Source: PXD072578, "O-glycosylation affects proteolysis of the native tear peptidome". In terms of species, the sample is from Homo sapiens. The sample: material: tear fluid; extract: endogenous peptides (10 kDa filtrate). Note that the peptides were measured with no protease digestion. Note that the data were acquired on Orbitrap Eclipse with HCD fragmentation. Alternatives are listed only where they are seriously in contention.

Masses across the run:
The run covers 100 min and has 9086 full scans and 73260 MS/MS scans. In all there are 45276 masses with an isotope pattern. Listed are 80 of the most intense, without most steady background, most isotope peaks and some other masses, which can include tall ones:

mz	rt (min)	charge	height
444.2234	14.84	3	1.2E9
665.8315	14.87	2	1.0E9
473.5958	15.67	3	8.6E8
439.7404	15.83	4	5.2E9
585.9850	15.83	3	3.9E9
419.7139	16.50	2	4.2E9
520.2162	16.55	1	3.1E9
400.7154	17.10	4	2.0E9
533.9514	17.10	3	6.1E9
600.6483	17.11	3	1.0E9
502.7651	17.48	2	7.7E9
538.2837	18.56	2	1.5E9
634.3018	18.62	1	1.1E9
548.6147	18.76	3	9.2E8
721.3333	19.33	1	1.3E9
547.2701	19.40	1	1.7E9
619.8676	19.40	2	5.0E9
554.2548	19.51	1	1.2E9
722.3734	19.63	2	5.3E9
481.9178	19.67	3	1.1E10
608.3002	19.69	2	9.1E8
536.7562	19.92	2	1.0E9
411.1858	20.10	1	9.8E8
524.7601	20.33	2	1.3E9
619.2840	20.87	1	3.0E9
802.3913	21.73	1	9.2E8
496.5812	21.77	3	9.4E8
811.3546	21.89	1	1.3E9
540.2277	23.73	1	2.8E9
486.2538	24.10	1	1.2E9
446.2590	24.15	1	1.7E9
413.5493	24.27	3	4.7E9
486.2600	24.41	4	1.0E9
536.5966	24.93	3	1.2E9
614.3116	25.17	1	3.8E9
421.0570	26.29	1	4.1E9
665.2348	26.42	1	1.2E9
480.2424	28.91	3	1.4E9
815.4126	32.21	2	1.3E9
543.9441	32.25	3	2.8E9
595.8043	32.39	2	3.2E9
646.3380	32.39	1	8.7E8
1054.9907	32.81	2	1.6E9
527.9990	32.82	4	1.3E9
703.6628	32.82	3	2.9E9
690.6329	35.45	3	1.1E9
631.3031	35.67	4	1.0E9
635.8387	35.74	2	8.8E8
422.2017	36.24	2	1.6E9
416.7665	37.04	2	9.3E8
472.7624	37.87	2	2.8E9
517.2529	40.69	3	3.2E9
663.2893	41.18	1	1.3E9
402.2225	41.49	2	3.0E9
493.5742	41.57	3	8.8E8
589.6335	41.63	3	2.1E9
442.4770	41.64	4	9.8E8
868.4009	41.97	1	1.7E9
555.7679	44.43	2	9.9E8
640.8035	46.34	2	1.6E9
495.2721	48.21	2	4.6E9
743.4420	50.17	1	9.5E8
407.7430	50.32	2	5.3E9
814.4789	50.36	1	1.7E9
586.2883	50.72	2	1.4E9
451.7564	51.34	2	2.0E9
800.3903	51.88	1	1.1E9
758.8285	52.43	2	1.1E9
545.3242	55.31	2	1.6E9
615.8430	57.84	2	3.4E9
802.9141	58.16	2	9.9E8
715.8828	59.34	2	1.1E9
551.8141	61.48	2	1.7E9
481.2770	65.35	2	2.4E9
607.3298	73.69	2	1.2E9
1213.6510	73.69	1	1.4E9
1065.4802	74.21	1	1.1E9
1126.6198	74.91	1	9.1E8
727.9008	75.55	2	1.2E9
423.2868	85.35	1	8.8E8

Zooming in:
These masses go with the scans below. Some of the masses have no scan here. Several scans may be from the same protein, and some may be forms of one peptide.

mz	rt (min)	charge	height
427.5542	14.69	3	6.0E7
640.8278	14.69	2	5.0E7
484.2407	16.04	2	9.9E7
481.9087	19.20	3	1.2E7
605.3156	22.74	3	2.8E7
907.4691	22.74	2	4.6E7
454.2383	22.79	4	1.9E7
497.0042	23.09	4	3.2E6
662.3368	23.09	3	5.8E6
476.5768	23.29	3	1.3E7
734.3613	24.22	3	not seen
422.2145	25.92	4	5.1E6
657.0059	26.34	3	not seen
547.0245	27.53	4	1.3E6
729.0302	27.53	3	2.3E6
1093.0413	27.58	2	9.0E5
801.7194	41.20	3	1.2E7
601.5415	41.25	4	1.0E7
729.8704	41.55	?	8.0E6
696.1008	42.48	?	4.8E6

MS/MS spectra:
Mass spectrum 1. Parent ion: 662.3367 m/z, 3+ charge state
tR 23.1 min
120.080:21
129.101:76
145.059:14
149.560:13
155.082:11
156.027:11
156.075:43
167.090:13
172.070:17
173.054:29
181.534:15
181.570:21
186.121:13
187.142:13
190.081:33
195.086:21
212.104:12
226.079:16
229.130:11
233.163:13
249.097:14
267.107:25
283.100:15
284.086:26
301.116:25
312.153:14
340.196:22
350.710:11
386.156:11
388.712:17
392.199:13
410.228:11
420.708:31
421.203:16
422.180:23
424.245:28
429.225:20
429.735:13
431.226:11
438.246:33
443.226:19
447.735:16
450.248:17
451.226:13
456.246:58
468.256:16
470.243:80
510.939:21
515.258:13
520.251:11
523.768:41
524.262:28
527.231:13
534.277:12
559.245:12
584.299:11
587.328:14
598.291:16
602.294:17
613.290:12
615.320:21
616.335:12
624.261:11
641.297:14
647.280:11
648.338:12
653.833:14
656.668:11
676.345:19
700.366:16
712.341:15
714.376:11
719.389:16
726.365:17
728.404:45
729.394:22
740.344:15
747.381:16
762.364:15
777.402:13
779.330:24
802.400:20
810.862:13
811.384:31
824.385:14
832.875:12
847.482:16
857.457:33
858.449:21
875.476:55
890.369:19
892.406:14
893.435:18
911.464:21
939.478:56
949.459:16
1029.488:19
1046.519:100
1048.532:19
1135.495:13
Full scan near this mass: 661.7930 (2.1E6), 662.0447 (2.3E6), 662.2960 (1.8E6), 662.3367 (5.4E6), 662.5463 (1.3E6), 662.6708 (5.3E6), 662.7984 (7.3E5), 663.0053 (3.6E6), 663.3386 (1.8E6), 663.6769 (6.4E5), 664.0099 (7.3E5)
Best candidate: KAGKGM[+15.9949]HGGVPGGKQFIENG
Estimated confidence: 0.90
From: Extracellular glycoprotein lacritin (LACRT, Q9GZZ8)
Marked peaks:
mz,ion
120.080,b3-18^2+
172.070,y2-18
173.054,y2-17
190.081,y2
212.104,internal-PGG
301.116,y3-18
340.196,internal-PGGK
392.199,b8^2+
420.708,b9^2+
468.256,internal-PGGKQ
470.243,b10^2+
515.258,y10-17^2+
523.768,y10^2+
615.320,internal-PGGKQF
656.668,prec-17^3+
719.389,b8-64
726.365,b7
777.402,b16^2+
875.476,b10-64
893.435,y18^2+
939.478,b10
949.459,y9
1029.488,y10-17
1046.519,y10

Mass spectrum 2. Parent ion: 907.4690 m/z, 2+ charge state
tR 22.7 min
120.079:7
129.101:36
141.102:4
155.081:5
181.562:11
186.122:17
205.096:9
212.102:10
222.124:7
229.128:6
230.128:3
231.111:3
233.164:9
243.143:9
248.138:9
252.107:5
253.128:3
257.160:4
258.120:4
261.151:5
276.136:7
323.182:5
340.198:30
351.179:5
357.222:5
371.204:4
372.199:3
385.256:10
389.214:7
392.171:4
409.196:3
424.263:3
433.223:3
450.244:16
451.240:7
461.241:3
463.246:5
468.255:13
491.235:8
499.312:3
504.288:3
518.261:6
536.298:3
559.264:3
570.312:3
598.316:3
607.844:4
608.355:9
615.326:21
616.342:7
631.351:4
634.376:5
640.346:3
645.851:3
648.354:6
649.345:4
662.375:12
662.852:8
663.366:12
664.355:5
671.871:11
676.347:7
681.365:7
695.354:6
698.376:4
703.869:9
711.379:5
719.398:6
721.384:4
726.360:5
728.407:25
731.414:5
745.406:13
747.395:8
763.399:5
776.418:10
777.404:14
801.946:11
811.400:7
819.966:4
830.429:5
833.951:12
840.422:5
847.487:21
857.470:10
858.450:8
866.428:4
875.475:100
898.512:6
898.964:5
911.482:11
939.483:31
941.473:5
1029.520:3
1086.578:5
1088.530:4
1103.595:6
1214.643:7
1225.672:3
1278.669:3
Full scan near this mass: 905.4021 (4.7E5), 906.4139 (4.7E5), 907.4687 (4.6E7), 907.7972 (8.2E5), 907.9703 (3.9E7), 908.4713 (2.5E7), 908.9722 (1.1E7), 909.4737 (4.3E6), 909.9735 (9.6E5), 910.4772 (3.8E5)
Compared with scan 1, this peptide measures about 171.06 Da lighter. The peaks in common include that scan's b7, b10 and b16^2+.
Best candidate: KAGKGM[+15.9949]HGGVPGGKQFIE
Estimated confidence: 0.99
From: Extracellular glycoprotein lacritin (LACRT, Q9GZZ8)
Marked peaks:
mz,ion
120.079,F immonium
212.102,internal-PGG
243.143,internal-GKG
252.107,internal-HGG
257.160,b3
340.198,internal-PGGK
351.179,internal-HGGV
371.204,internal-GGKQ
385.256,b4
424.263,b5-18
461.241,b10-18^2+
468.255,internal-PGGKQ
518.261,y4-18
615.326,internal-PGGKQF
662.375,b7-64
664.355,y5
695.354,b15-17^2+
698.376,a7
703.869,b15^2+
719.398,b8-64
721.384,y6
726.360,b7
776.418,b9-64
777.404,b16^2+
833.951,b17^2+
840.422,b9
858.450,y8-17
875.475,y8
898.964,prec-17^2+
911.482,a10
939.483,b10
1086.578,b13-64
1278.669,b14

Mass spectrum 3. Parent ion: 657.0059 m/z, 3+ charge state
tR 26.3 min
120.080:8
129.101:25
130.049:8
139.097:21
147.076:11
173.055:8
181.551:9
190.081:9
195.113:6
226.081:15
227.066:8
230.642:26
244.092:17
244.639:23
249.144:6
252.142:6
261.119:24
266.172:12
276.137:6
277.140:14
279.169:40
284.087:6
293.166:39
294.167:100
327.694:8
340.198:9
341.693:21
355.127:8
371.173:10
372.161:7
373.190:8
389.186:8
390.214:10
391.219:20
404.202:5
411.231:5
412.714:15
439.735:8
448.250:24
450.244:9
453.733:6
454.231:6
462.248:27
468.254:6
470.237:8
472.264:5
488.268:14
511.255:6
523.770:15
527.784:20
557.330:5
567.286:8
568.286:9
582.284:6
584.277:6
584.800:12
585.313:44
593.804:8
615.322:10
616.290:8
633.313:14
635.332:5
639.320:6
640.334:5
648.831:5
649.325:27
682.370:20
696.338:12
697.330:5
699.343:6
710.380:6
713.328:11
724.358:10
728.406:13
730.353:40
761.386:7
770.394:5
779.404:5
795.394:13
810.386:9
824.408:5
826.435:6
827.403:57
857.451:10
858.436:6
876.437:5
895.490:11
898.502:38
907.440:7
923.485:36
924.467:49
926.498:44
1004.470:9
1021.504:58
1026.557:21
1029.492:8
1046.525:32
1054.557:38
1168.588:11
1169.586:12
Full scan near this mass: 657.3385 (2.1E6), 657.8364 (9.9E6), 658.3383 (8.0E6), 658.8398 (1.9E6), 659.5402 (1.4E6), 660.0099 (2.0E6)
Against scan 1, this peptide measures about 15.99 Da lighter. Recurring here: scan 1's y2, y10 and y10^2+. Shifted by that mass, divided by the ion's charge: scan 1's b7 to 710.380, b9^2+ to 412.714, b10 to 923.485, b10^2+ to 462.248.
Best candidate: KAGKGMHGGVPGGKQFIENG
Estimated confidence: 0.60
From: Extracellular glycoprotein lacritin (LACRT, Q9GZZ8), if the peptide is right
Marked peaks:
mz,ion
120.080,b3-18^2+
173.055,y2-17
190.081,y2
404.202,b9-17^2+
412.714,b9^2+
453.733,b10-17^2+
454.231,b10-17^2+ 13C
462.248,b10^2+
523.770,y10^2+
710.380,b7
824.408,b9
876.437,y18-18^2+
895.490,a10
923.485,b10
1029.492,y10-17
1046.525,y10
Probably mixed in: RHPPPPPFQNQ (2+, m/z 657.84): y1 147.076, y2 261.119, b2 294.167, b3 391.219, y6 730.353, y7 827.403, b8 926.498, y9 1021.504, b9 1054.557

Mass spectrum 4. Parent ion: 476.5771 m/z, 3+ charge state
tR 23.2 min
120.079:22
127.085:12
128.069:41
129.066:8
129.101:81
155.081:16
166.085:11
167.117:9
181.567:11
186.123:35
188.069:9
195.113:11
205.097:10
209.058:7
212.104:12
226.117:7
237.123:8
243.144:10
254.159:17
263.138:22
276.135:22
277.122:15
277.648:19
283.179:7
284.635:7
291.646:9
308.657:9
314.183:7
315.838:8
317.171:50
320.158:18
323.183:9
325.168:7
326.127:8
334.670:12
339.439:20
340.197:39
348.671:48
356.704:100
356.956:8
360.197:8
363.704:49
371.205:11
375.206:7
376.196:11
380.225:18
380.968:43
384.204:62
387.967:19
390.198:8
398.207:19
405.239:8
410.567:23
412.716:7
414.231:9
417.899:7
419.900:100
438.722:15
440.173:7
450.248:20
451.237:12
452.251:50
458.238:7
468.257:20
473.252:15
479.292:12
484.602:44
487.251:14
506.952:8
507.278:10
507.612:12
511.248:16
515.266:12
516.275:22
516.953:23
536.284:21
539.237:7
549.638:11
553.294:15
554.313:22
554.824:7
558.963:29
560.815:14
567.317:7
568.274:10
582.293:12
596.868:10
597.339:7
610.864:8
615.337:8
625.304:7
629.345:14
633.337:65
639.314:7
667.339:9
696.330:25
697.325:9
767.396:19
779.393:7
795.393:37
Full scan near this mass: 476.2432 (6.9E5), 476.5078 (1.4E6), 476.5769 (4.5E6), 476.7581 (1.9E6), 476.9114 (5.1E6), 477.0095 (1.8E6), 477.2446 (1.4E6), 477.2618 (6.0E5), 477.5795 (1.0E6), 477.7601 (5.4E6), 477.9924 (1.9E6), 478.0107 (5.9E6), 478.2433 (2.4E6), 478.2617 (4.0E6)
Best candidate: AGKGMHGGVPGGKQF
Estimated confidence: 0.99
From: Extracellular glycoprotein lacritin (LACRT, Q9GZZ8)
Marked peaks:
mz,ion
120.079,b3-18^2+
129.066,b2
166.085,y1
212.104,internal-PGG
243.144,internal-GKG
276.135,y2-18
277.122,y2-17
291.646,b6^2+
308.657,y6-17^2+
314.183,b4
317.171,y6^2+
320.158,b7^2+
326.127,internal-GMH
340.197,internal-PGGK
348.671,b8^2+
371.205,internal-GGKQ
398.207,b9^2+
468.257,internal-PGGKQ
536.284,y5
582.293,b6
633.337,y6
639.314,b7
696.330,b8
795.393,b9

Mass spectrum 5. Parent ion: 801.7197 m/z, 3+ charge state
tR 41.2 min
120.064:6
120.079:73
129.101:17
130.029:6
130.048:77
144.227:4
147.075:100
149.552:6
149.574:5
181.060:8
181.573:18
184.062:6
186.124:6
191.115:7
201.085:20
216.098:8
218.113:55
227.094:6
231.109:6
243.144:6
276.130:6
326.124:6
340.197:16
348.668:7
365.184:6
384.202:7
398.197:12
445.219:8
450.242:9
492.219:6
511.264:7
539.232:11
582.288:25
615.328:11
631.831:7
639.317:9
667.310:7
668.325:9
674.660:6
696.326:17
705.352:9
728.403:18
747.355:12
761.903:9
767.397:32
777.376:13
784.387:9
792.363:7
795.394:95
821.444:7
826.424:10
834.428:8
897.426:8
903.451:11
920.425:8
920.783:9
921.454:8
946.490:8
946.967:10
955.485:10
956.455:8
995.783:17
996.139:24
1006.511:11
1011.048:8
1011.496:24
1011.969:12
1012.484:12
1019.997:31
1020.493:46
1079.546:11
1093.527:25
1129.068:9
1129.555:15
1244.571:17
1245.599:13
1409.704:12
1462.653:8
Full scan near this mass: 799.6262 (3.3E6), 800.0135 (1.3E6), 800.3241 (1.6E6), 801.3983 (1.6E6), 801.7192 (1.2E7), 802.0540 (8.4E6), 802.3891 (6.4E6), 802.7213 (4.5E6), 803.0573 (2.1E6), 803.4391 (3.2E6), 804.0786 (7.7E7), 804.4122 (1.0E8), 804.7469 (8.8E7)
Relative to scan 4, the neutral mass is about 975.43 Da heavier. The peaks in common include scan 4's b6, b8, b8^2+, b9 and b9^2+.
Best candidate: AGKGMHGGVPGGKQFIENGSEFAQ
Estimated confidence: 0.99
From: Extracellular glycoprotein lacritin (LACRT, Q9GZZ8)
Marked peaks:
mz,ion
120.079,b3-18^2+
130.048,y1-17
147.075,y1
186.124,internal-GK
201.085,y2-17
218.113,y2
243.144,internal-GKG
340.197,internal-PGGK
348.668,b8^2+
365.184,y3
398.197,b9^2+
445.219,b5
582.288,b6
615.328,internal-PGGKQF
631.831,b14^2+
696.326,b8
705.352,b15^2+
747.355,y14-18^2+
761.903,b16^2+
767.397,a9
777.376,b9-18
795.394,b9
826.424,b17^2+
903.451,b19-17^2+
946.967,b20-17^2+
955.485,b20^2+
1011.496,b21-17^2+
1019.997,b21^2+
1020.493,b21^2+ 13C
1093.527,b22^2+
1129.555,y22-17^2+
1245.599,b14-17
1409.704,b15

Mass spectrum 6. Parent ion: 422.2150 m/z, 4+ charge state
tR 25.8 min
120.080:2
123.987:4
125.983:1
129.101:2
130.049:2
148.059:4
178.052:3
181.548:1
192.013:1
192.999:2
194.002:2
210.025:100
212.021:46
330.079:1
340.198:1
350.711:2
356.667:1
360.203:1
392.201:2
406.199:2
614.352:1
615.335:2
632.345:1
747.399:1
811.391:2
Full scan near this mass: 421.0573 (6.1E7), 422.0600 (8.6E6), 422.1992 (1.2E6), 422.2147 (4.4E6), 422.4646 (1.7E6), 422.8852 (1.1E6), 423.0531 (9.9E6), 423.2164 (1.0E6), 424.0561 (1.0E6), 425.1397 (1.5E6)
Best candidate: AGKGM[+15.9949]HGGVPGGKQFIE
Estimated confidence: 0.60
From: Extracellular glycoprotein lacritin (LACRT, Q9GZZ8), if the peptide is right
Marked peaks:
mz,ion
120.080,b3-18^2+
130.049,y1-18
148.059,y1
356.667,b8^2+
406.199,b9^2+
811.391,b9

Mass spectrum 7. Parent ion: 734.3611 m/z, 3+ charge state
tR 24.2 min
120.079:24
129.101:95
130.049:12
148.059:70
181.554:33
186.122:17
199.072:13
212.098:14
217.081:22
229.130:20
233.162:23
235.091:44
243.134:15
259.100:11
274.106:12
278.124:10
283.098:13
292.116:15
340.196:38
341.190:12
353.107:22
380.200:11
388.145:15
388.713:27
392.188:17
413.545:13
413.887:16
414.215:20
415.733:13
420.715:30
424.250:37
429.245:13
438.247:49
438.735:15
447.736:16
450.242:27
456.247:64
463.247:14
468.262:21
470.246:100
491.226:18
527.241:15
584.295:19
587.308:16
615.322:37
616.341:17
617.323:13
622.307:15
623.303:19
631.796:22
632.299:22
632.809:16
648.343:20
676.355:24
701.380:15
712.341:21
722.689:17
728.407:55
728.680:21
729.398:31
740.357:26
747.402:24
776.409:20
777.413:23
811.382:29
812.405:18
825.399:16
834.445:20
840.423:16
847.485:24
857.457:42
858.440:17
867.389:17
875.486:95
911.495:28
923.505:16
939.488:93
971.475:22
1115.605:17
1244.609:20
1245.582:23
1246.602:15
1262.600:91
Relative to scan 1, this peptide measures about 216.07 Da heavier. Recurring here: scan 1's b9^2+, b10, b10^2+ and b16^2+. Shifted by that mass, divided by the ion's charge: scan 1's y10 to 1262.600 (y12 here), y10^2+ to 631.796 (y12^2+ here).
Best candidate: KAGKGM[+15.9949]HGGVPGGKQFIENGSE
Estimated confidence: 0.90
From: Extracellular glycoprotein lacritin (LACRT, Q9GZZ8)
Marked peaks:
mz,ion
120.079,b3-18^2+
130.049,y1-18
148.059,y1
217.081,y2-18
235.091,y2
274.106,y3-18
292.116,y3
340.196,internal-PGGK
388.145,y4-18
420.715,b9^2+
468.262,internal-PGGKQ
470.246,b10^2+
615.322,internal-PGGKQF
623.303,y12-17^2+
631.796,y12^2+
632.299,y12^2+ 13C
728.680,prec-17^3+
777.413,b16^2+
840.423,b9
875.486,b10-64
911.495,a10
939.488,b10
1244.609,y12-18
1245.582,y12-17
1262.600,y12

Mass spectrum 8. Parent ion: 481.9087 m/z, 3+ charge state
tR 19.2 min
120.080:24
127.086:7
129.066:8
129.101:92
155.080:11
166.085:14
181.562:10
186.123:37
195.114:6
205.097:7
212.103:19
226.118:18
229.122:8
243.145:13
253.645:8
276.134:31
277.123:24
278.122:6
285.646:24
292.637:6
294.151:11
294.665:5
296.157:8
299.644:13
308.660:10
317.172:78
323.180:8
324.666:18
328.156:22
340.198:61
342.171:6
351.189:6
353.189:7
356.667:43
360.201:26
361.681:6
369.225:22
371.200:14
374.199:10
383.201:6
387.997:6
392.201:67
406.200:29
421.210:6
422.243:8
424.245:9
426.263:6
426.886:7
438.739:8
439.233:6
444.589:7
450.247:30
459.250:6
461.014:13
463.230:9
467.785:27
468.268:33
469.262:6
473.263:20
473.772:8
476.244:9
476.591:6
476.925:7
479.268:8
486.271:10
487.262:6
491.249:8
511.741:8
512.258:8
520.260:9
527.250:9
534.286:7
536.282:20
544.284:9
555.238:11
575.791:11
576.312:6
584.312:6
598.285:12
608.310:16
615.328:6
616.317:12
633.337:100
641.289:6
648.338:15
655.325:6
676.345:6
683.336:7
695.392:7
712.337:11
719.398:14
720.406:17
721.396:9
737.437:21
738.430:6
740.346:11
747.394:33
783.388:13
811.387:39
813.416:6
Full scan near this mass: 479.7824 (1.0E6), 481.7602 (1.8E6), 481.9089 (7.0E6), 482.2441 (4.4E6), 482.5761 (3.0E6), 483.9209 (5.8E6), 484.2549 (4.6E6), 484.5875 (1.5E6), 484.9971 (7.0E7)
Relative to scan 4, this peptide measures about 15.99 Da heavier. Shared peaks include scan 4's b2, y1, y5, y6 and y6^2+. Moved by the same mass, divided by the ion's charge: that scan's b6 to 598.285, b6^2+ to 299.644, b7^2+ to 328.156, b8^2+ to 356.667, b9 to 811.387.
Best candidate: AGKGM[+15.9949]HGGVPGGKQF
Estimated confidence: 0.98
From: Extracellular glycoprotein lacritin (LACRT, Q9GZZ8)
Marked peaks:
mz,ion
120.080,b3-18^2+
129.066,b2
166.085,y1
212.103,internal-PGG
243.145,internal-GKG
276.134,y2-18
277.123,y2-17
299.644,b6^2+
308.660,y6-17^2+
317.172,y6^2+
328.156,b7^2+
340.198,internal-PGGK
356.667,b8^2+
406.200,b9^2+
422.243,y3
476.244,prec-17^3+
479.268,y4
511.741,b12^2+
536.282,y5
575.791,b13^2+
598.285,b6
616.317,y6-17
633.337,y6
747.394,b9-64
811.387,b9

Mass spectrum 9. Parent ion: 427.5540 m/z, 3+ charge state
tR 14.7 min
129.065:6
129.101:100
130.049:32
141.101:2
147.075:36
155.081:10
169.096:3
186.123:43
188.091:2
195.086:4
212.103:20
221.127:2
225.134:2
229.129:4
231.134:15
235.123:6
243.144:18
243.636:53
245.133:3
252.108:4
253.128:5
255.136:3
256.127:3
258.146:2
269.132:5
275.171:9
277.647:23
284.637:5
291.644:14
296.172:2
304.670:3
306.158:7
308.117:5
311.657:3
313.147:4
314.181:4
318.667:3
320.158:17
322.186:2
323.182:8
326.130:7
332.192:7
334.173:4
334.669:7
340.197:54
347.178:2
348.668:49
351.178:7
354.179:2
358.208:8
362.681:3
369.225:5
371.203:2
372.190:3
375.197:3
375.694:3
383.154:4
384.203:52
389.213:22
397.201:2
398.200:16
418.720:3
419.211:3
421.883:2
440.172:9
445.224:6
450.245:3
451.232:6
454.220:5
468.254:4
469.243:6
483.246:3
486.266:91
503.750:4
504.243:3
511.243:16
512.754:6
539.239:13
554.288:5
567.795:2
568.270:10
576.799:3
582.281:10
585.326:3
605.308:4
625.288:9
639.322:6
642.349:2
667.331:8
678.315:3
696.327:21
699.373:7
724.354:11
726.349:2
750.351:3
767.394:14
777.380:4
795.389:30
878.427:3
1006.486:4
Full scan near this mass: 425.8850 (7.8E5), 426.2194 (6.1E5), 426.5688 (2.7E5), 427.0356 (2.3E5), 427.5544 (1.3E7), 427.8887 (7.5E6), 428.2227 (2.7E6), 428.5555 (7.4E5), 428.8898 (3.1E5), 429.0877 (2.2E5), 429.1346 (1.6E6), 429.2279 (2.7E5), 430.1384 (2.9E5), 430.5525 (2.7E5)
Relative to scan 4, the neutral mass is about 147.07 Da lighter. The peaks in common include that scan's b4, b6, b6^2+, b7^2+, b8, b8^2+, b9 and b9^2+. Moved by the same mass, divided by the ion's charge: that scan's y5 to 389.213 (y4 here), y6 to 486.266 (y5 here), y6^2+ to 243.636 (y5^2+ here).
Best candidate: AGKGMHGGVPGGKQ
Estimated confidence: 0.99
From: Extracellular glycoprotein lacritin (LACRT, Q9GZZ8)
Marked peaks:
mz,ion
129.065,b2
130.049,y1-17
147.075,y1
155.081,internal-PG
186.123,internal-GK
195.086,internal-HG
212.103,internal-PGG
235.123,y5-17^2+
243.144,internal-GKG
243.636,y5^2+
252.108,internal-HGG
258.146,y2-17
275.171,y2
291.644,b6^2+
296.172,b4-18
314.181,b4
320.158,b7^2+
326.130,internal-GMH
332.192,y3
340.197,internal-PGGK
348.668,b8^2+
351.178,internal-HGGV
371.203,y4-18
372.190,y4-17
389.213,y4
398.200,b9^2+
418.720,y9^2+
421.883,prec-17^3+
445.224,b5
454.220,internal-KGMH
469.243,y5-17
486.266,y5
503.750,b12^2+
504.243,y11-17^2+
512.754,y11^2+
554.288,a6
567.795,b13^2+
576.799,y12^2+
582.281,b6
585.326,y6
605.308,y13^2+
642.349,y7
678.315,b8-18
696.327,b8
699.373,y8
767.394,a9
777.380,b9-18
795.389,b9
1006.486,b12

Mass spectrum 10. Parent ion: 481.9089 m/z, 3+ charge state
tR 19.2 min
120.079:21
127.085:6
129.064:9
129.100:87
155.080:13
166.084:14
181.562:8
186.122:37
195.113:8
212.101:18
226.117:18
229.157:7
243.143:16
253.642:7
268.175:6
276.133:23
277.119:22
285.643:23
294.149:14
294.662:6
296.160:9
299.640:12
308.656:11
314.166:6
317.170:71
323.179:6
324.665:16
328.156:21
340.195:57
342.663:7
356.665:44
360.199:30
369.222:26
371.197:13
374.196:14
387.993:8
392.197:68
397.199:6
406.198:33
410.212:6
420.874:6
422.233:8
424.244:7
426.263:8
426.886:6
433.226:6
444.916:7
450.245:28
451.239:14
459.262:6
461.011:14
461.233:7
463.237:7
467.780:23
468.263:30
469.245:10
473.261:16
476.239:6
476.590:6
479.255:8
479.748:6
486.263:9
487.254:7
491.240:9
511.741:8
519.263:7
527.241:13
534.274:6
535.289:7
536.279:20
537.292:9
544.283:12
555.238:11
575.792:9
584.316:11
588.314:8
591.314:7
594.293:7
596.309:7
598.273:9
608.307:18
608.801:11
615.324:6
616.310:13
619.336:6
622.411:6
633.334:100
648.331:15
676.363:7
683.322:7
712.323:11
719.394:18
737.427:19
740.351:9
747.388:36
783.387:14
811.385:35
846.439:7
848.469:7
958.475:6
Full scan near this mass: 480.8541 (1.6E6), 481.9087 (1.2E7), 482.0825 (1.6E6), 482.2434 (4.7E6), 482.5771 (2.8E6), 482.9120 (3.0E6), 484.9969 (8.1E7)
The same precursor as scan 8 and at about the same time. Recurring here: that scan's b9^2+, b12^2+, b13^2+, y1, y3, y5, y6 and y6^2+.
Best candidate: AGKGM[+15.9949]HGGVPGGKQF
Estimated confidence: 0.98
From: Extracellular glycoprotein lacritin (LACRT, Q9GZZ8)
Marked peaks:
mz,ion
120.079,b3-18^2+
129.064,b2
166.084,y1
212.101,internal-PGG
243.143,internal-GKG
276.133,y2-18
277.119,y2-17
294.149,y2
299.640,b6^2+
308.656,y6-17^2+
317.170,y6^2+
328.156,b7^2+
340.195,internal-PGGK
356.665,b8^2+
397.199,b9-18^2+
406.198,b9^2+
422.233,y3
476.239,prec-17^3+
479.255,y4
511.741,b12^2+
519.263,y5-17
534.274,b6-64
536.279,y5
575.792,b13^2+
594.293,y12^2+
598.273,b6
616.310,y6-17
633.334,y6
712.323,b8
747.388,b9-64
783.387,a9
811.385,b9
846.439,y9
958.475,b12-64

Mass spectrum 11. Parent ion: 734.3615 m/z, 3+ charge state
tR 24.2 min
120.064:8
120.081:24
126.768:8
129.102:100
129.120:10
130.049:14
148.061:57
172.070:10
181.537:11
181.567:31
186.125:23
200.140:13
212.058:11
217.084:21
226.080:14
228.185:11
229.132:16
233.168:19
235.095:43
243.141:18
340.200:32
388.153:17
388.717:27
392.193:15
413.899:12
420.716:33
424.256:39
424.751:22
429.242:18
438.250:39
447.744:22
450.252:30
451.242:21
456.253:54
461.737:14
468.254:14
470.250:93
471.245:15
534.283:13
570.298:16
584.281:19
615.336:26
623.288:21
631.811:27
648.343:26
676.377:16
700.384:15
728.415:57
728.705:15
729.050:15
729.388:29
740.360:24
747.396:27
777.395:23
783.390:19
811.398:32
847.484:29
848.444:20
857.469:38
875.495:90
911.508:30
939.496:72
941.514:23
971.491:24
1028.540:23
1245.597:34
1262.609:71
Same precursor as scan 7 and at about the same time. The peaks in common include scan 7's b9^2+, b10, b10^2+, b16^2+, y1, y2, y12 and y12^2+.
Best candidate: KAGKGM[+15.9949]HGGVPGGKQFIENGSE
Estimated confidence: 0.90
From: Extracellular glycoprotein lacritin (LACRT, Q9GZZ8)
Marked peaks:
mz,ion
120.081,b3-18^2+
130.049,y1-18
148.061,y1
200.140,b2
217.084,y2-18
235.095,y2
340.200,internal-PGGK
388.153,y4-18
392.193,b8^2+
420.716,b9^2+
461.737,b10-17^2+
470.250,b10^2+
623.288,y12-17^2+
631.811,y12^2+
728.705,prec-17^3+
777.395,b16^2+
783.390,b8
875.495,b10-64
939.496,b10
1245.597,y12-17
1262.609,y12

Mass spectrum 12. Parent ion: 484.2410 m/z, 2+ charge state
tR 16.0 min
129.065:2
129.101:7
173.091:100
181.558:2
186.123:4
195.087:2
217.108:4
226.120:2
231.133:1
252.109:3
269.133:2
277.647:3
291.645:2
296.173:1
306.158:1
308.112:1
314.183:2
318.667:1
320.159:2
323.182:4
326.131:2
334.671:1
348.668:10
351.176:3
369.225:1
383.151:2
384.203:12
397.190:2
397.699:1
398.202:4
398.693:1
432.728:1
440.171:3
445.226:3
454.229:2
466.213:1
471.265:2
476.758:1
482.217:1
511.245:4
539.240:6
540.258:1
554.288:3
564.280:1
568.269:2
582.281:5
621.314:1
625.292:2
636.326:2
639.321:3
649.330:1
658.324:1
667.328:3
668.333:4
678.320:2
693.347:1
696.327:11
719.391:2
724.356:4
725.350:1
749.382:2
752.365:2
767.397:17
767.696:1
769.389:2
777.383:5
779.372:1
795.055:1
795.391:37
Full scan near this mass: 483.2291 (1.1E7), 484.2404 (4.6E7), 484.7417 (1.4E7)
Compared with scan 9, this peptide measures about 313.17 Da lighter. Shared peaks include that scan's b5, b6, b6^2+, b7^2+, b8, b8^2+, b9 and b9^2+. Moved by the same mass: scan 9's y5 to 173.091 (y2 here).
Best candidate: AGKGMHGGVPG
Estimated confidence: 0.95
From: Extracellular glycoprotein lacritin (LACRT, Q9GZZ8)
Marked peaks:
mz,ion
129.065,b2
173.091,y2
186.123,internal-GK
195.087,internal-HG
252.109,internal-HGG
291.645,b6^2+
296.173,b4-18
314.183,b4
320.159,b7^2+
326.131,internal-GMH
348.668,b8^2+
351.176,internal-HGGV
383.151,internal-GMHG
398.202,b9^2+
445.226,b5
554.288,a6
564.280,b6-18
582.281,b6
668.333,a8
678.320,b8-18
696.327,b8
767.397,a9
777.383,b9-18
795.391,b9

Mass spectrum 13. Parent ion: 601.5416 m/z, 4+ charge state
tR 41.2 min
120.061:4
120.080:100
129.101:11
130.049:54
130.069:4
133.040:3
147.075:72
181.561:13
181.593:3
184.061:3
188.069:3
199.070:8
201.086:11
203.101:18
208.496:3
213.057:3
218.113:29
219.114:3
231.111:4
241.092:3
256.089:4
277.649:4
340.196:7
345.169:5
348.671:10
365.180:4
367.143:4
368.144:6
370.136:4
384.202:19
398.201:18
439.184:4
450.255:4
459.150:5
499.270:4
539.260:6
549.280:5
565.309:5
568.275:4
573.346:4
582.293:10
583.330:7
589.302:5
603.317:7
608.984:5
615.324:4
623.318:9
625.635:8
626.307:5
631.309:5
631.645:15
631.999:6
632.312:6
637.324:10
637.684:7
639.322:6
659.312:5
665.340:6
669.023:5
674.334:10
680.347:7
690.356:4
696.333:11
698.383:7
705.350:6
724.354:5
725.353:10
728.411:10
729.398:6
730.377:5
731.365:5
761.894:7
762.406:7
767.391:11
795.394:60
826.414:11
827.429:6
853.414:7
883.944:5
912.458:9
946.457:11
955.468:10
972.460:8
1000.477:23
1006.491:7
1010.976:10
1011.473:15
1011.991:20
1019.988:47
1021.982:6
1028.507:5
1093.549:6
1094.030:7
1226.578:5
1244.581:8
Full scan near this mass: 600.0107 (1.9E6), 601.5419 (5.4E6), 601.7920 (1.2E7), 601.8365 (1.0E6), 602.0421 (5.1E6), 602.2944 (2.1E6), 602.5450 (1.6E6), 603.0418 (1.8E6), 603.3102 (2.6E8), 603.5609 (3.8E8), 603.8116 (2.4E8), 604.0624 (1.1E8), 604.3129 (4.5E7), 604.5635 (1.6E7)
The same neutral mass as scan 5, at another charge and at about the same time. Recurring here: scan 5's b15^2+, b16^2+, b17^2+, b20^2+, b21^2+, y1, y2 and y3.
Best candidate: AGKGMHGGVPGGKQFIENGSEFAQ
Estimated confidence: 0.99
From: Extracellular glycoprotein lacritin (LACRT, Q9GZZ8)
Marked peaks:
mz,ion
120.080,b3-18^2+
130.049,y1-17
147.075,y1
201.086,y2-17
218.113,y2
219.114,internal-FA
340.196,internal-PGGK
348.671,b8^2+
365.180,y3
398.201,b9^2+
582.293,b6
589.302,b18^3+
615.324,internal-PGGKQF
623.318,b14-17^2+
637.324,b20^3+
696.333,b8
705.350,b15^2+
761.894,b16^2+
795.394,b9
826.414,b17^2+
946.457,b20-18^2+
955.468,b20^2+
1006.491,b12
1010.976,b21-18^2+
1011.473,b21-17^2+
1019.988,b21^2+

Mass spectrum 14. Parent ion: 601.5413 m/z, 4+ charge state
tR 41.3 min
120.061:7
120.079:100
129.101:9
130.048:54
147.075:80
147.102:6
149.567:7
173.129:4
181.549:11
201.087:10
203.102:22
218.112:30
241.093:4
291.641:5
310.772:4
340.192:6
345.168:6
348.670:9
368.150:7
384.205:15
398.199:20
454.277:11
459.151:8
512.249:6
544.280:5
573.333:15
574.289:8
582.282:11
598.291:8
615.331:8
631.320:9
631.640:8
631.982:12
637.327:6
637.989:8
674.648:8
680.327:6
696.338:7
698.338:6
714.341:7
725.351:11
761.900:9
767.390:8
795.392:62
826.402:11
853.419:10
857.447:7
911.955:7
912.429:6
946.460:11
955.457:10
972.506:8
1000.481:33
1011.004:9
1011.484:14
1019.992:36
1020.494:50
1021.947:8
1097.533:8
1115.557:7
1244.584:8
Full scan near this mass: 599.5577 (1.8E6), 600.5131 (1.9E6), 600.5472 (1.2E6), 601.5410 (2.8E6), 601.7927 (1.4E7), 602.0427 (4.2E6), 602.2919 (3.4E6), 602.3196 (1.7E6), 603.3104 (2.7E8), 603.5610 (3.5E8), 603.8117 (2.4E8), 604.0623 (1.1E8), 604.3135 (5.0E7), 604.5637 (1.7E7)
Same neutral mass as scan 5, in a different charge state and at about the same time. Recurring here: scan 5's b8, b8^2+, b9, b9^2+, b16^2+, b21^2+, y1 and y2.
Best candidate: AGKGMHGGVPGGKQFIENGSEFAQ
Estimated confidence: 0.90
From: Extracellular glycoprotein lacritin (LACRT, Q9GZZ8)
Marked peaks:
mz,ion
120.079,b3-18^2+
130.048,y1-17
147.075,y1
201.087,y2-17
218.112,y2
291.641,b6^2+
348.670,b8^2+
398.199,b9^2+
582.282,b6
637.327,b20^3+
680.327,b21^3+
696.338,b8
761.900,b16^2+
795.392,b9
911.955,b19^2+
946.460,b20-18^2+
955.457,b20^2+
1011.004,b21-18^2+
1011.484,b21-17^2+
1019.992,b21^2+
1020.494,b21^2+ 13C

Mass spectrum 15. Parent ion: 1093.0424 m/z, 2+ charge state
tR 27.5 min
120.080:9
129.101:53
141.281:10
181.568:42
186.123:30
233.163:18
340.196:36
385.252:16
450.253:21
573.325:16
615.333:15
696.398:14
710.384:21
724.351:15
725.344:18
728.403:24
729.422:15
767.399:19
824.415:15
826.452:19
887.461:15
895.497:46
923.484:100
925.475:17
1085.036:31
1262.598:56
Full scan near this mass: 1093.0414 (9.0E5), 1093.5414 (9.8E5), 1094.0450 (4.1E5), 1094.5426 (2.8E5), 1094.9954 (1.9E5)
Compared with scan 7, the neutral mass is about 15.99 Da lighter. The peaks in common include that scan's y12. Moved by the same mass: that scan's b9 to 824.415, b10 to 923.484.
Best candidate: KAGKGMHGGVPGGKQFIENGSE
Estimated confidence: 0.90
From: Extracellular glycoprotein lacritin (LACRT, Q9GZZ8)
Marked peaks:
mz,ion
120.080,F immonium
340.196,internal-PGGK
385.252,b4
573.325,b6
710.384,b7
767.399,b8
824.415,b9
895.497,a10
923.484,b10
1262.598,y12

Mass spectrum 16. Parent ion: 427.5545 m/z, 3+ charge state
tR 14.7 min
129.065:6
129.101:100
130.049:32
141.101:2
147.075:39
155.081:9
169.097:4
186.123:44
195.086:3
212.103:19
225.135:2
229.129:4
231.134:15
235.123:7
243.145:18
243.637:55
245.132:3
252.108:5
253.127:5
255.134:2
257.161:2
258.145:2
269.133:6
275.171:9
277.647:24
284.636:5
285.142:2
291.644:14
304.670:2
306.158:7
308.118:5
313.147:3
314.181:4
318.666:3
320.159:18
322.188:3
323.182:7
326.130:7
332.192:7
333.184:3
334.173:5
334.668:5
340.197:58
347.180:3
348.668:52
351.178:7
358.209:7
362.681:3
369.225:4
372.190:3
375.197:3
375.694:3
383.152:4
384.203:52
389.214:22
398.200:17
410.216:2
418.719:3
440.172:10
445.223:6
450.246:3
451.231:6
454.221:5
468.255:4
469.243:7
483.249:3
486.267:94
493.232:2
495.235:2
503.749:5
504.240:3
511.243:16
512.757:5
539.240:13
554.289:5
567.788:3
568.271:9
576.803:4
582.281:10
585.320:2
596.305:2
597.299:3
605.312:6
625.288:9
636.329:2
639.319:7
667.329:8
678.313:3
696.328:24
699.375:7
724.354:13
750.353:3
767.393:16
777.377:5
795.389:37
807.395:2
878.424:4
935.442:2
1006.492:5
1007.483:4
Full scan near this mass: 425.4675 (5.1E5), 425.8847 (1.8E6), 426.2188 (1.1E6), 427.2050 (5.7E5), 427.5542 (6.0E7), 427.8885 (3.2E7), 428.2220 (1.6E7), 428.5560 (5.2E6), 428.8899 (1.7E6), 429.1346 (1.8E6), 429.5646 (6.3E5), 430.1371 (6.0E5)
The same precursor as scan 9 and at about the same time. The peaks in common include that scan's y4, y5, y5^2+, y8, y9^2+, y11^2+, y12^2+ and y13^2+.
Best candidate: AGKGMHGGVPGGKQ
Estimated confidence: 0.99
From: Extracellular glycoprotein lacritin (LACRT, Q9GZZ8)
Marked peaks:
mz,ion
129.065,b2
130.049,y1-17
147.075,y1
155.081,internal-PG
186.123,internal-GK
195.086,internal-HG
212.103,internal-PGG
235.123,y5-17^2+
243.145,internal-GKG
243.637,y5^2+
252.108,internal-HGG
257.161,b3
258.145,y2-17
275.171,y2
291.644,b6^2+
314.181,b4
320.159,b7^2+
326.130,internal-GMH
332.192,y3
340.197,internal-PGGK
348.668,b8^2+
351.178,internal-HGGV
372.190,y4-17
383.152,internal-GMHG
389.214,y4
398.200,b9^2+
410.216,y9-17^2+
418.719,y9^2+
445.223,b5
454.221,internal-KGMH
469.243,y5-17
486.267,y5
495.235,b12-17^2+
503.749,b12^2+
504.240,y11-17^2+
512.757,y11^2+
554.289,a6
567.788,b13^2+
576.803,y12^2+
582.281,b6
605.312,y13^2+
678.313,b8-18
696.328,b8
699.375,y8
767.393,a9
777.377,b9-18
795.389,b9
1006.492,b12
1007.483,y11-17

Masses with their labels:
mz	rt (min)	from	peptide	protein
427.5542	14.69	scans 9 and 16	AGKGMHGGVPGGKQ	LACRT
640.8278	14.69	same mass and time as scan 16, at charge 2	AGKGMHGGVPGGKQ	LACRT
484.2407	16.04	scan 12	AGKGMHGGVPG	LACRT
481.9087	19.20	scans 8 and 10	AGKGM[+15.9949]HGGVPGGKQF	LACRT
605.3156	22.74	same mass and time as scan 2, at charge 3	KAGKGM[+15.9949]HGGVPGGKQFIE	LACRT
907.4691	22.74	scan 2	KAGKGM[+15.9949]HGGVPGGKQFIE	LACRT
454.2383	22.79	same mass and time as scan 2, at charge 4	KAGKGM[+15.9949]HGGVPGGKQFIE	LACRT
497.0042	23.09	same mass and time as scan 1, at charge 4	KAGKGM[+15.9949]HGGVPGGKQFIENG	LACRT
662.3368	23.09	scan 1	KAGKGM[+15.9949]HGGVPGGKQFIENG	LACRT
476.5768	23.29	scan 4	AGKGMHGGVPGGKQF	LACRT
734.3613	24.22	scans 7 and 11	KAGKGM[+15.9949]HGGVPGGKQFIENGSE	LACRT
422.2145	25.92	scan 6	AGKGM[+15.9949]HGGVPGGKQFIE (uncertain)	LACRT, if the peptide is right
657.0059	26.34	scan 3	KAGKGMHGGVPGGKQFIENG (uncertain)	LACRT, if the peptide is right
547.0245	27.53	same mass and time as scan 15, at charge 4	KAGKGMHGGVPGGKQFIENGSE	LACRT
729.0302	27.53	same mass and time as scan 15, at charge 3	KAGKGMHGGVPGGKQFIENGSE	LACRT
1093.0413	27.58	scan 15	KAGKGMHGGVPGGKQFIENGSE	LACRT
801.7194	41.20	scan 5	AGKGMHGGVPGGKQFIENGSEFAQ	LACRT
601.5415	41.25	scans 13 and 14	AGKGMHGGVPGGKQFIENGSEFAQ	LACRT
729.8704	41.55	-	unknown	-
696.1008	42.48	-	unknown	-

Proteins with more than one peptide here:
- Scans 1, 2, 4, 5, 7, 8, 9, 10, 11, 12, 13, 14, 15 and 16: 7 peptides of Extracellular glycoprotein lacritin (LACRT, Q9GZZ8). These scans cover residues 101-125 of its 138 residues. Scans 3 and 6 may belong here too.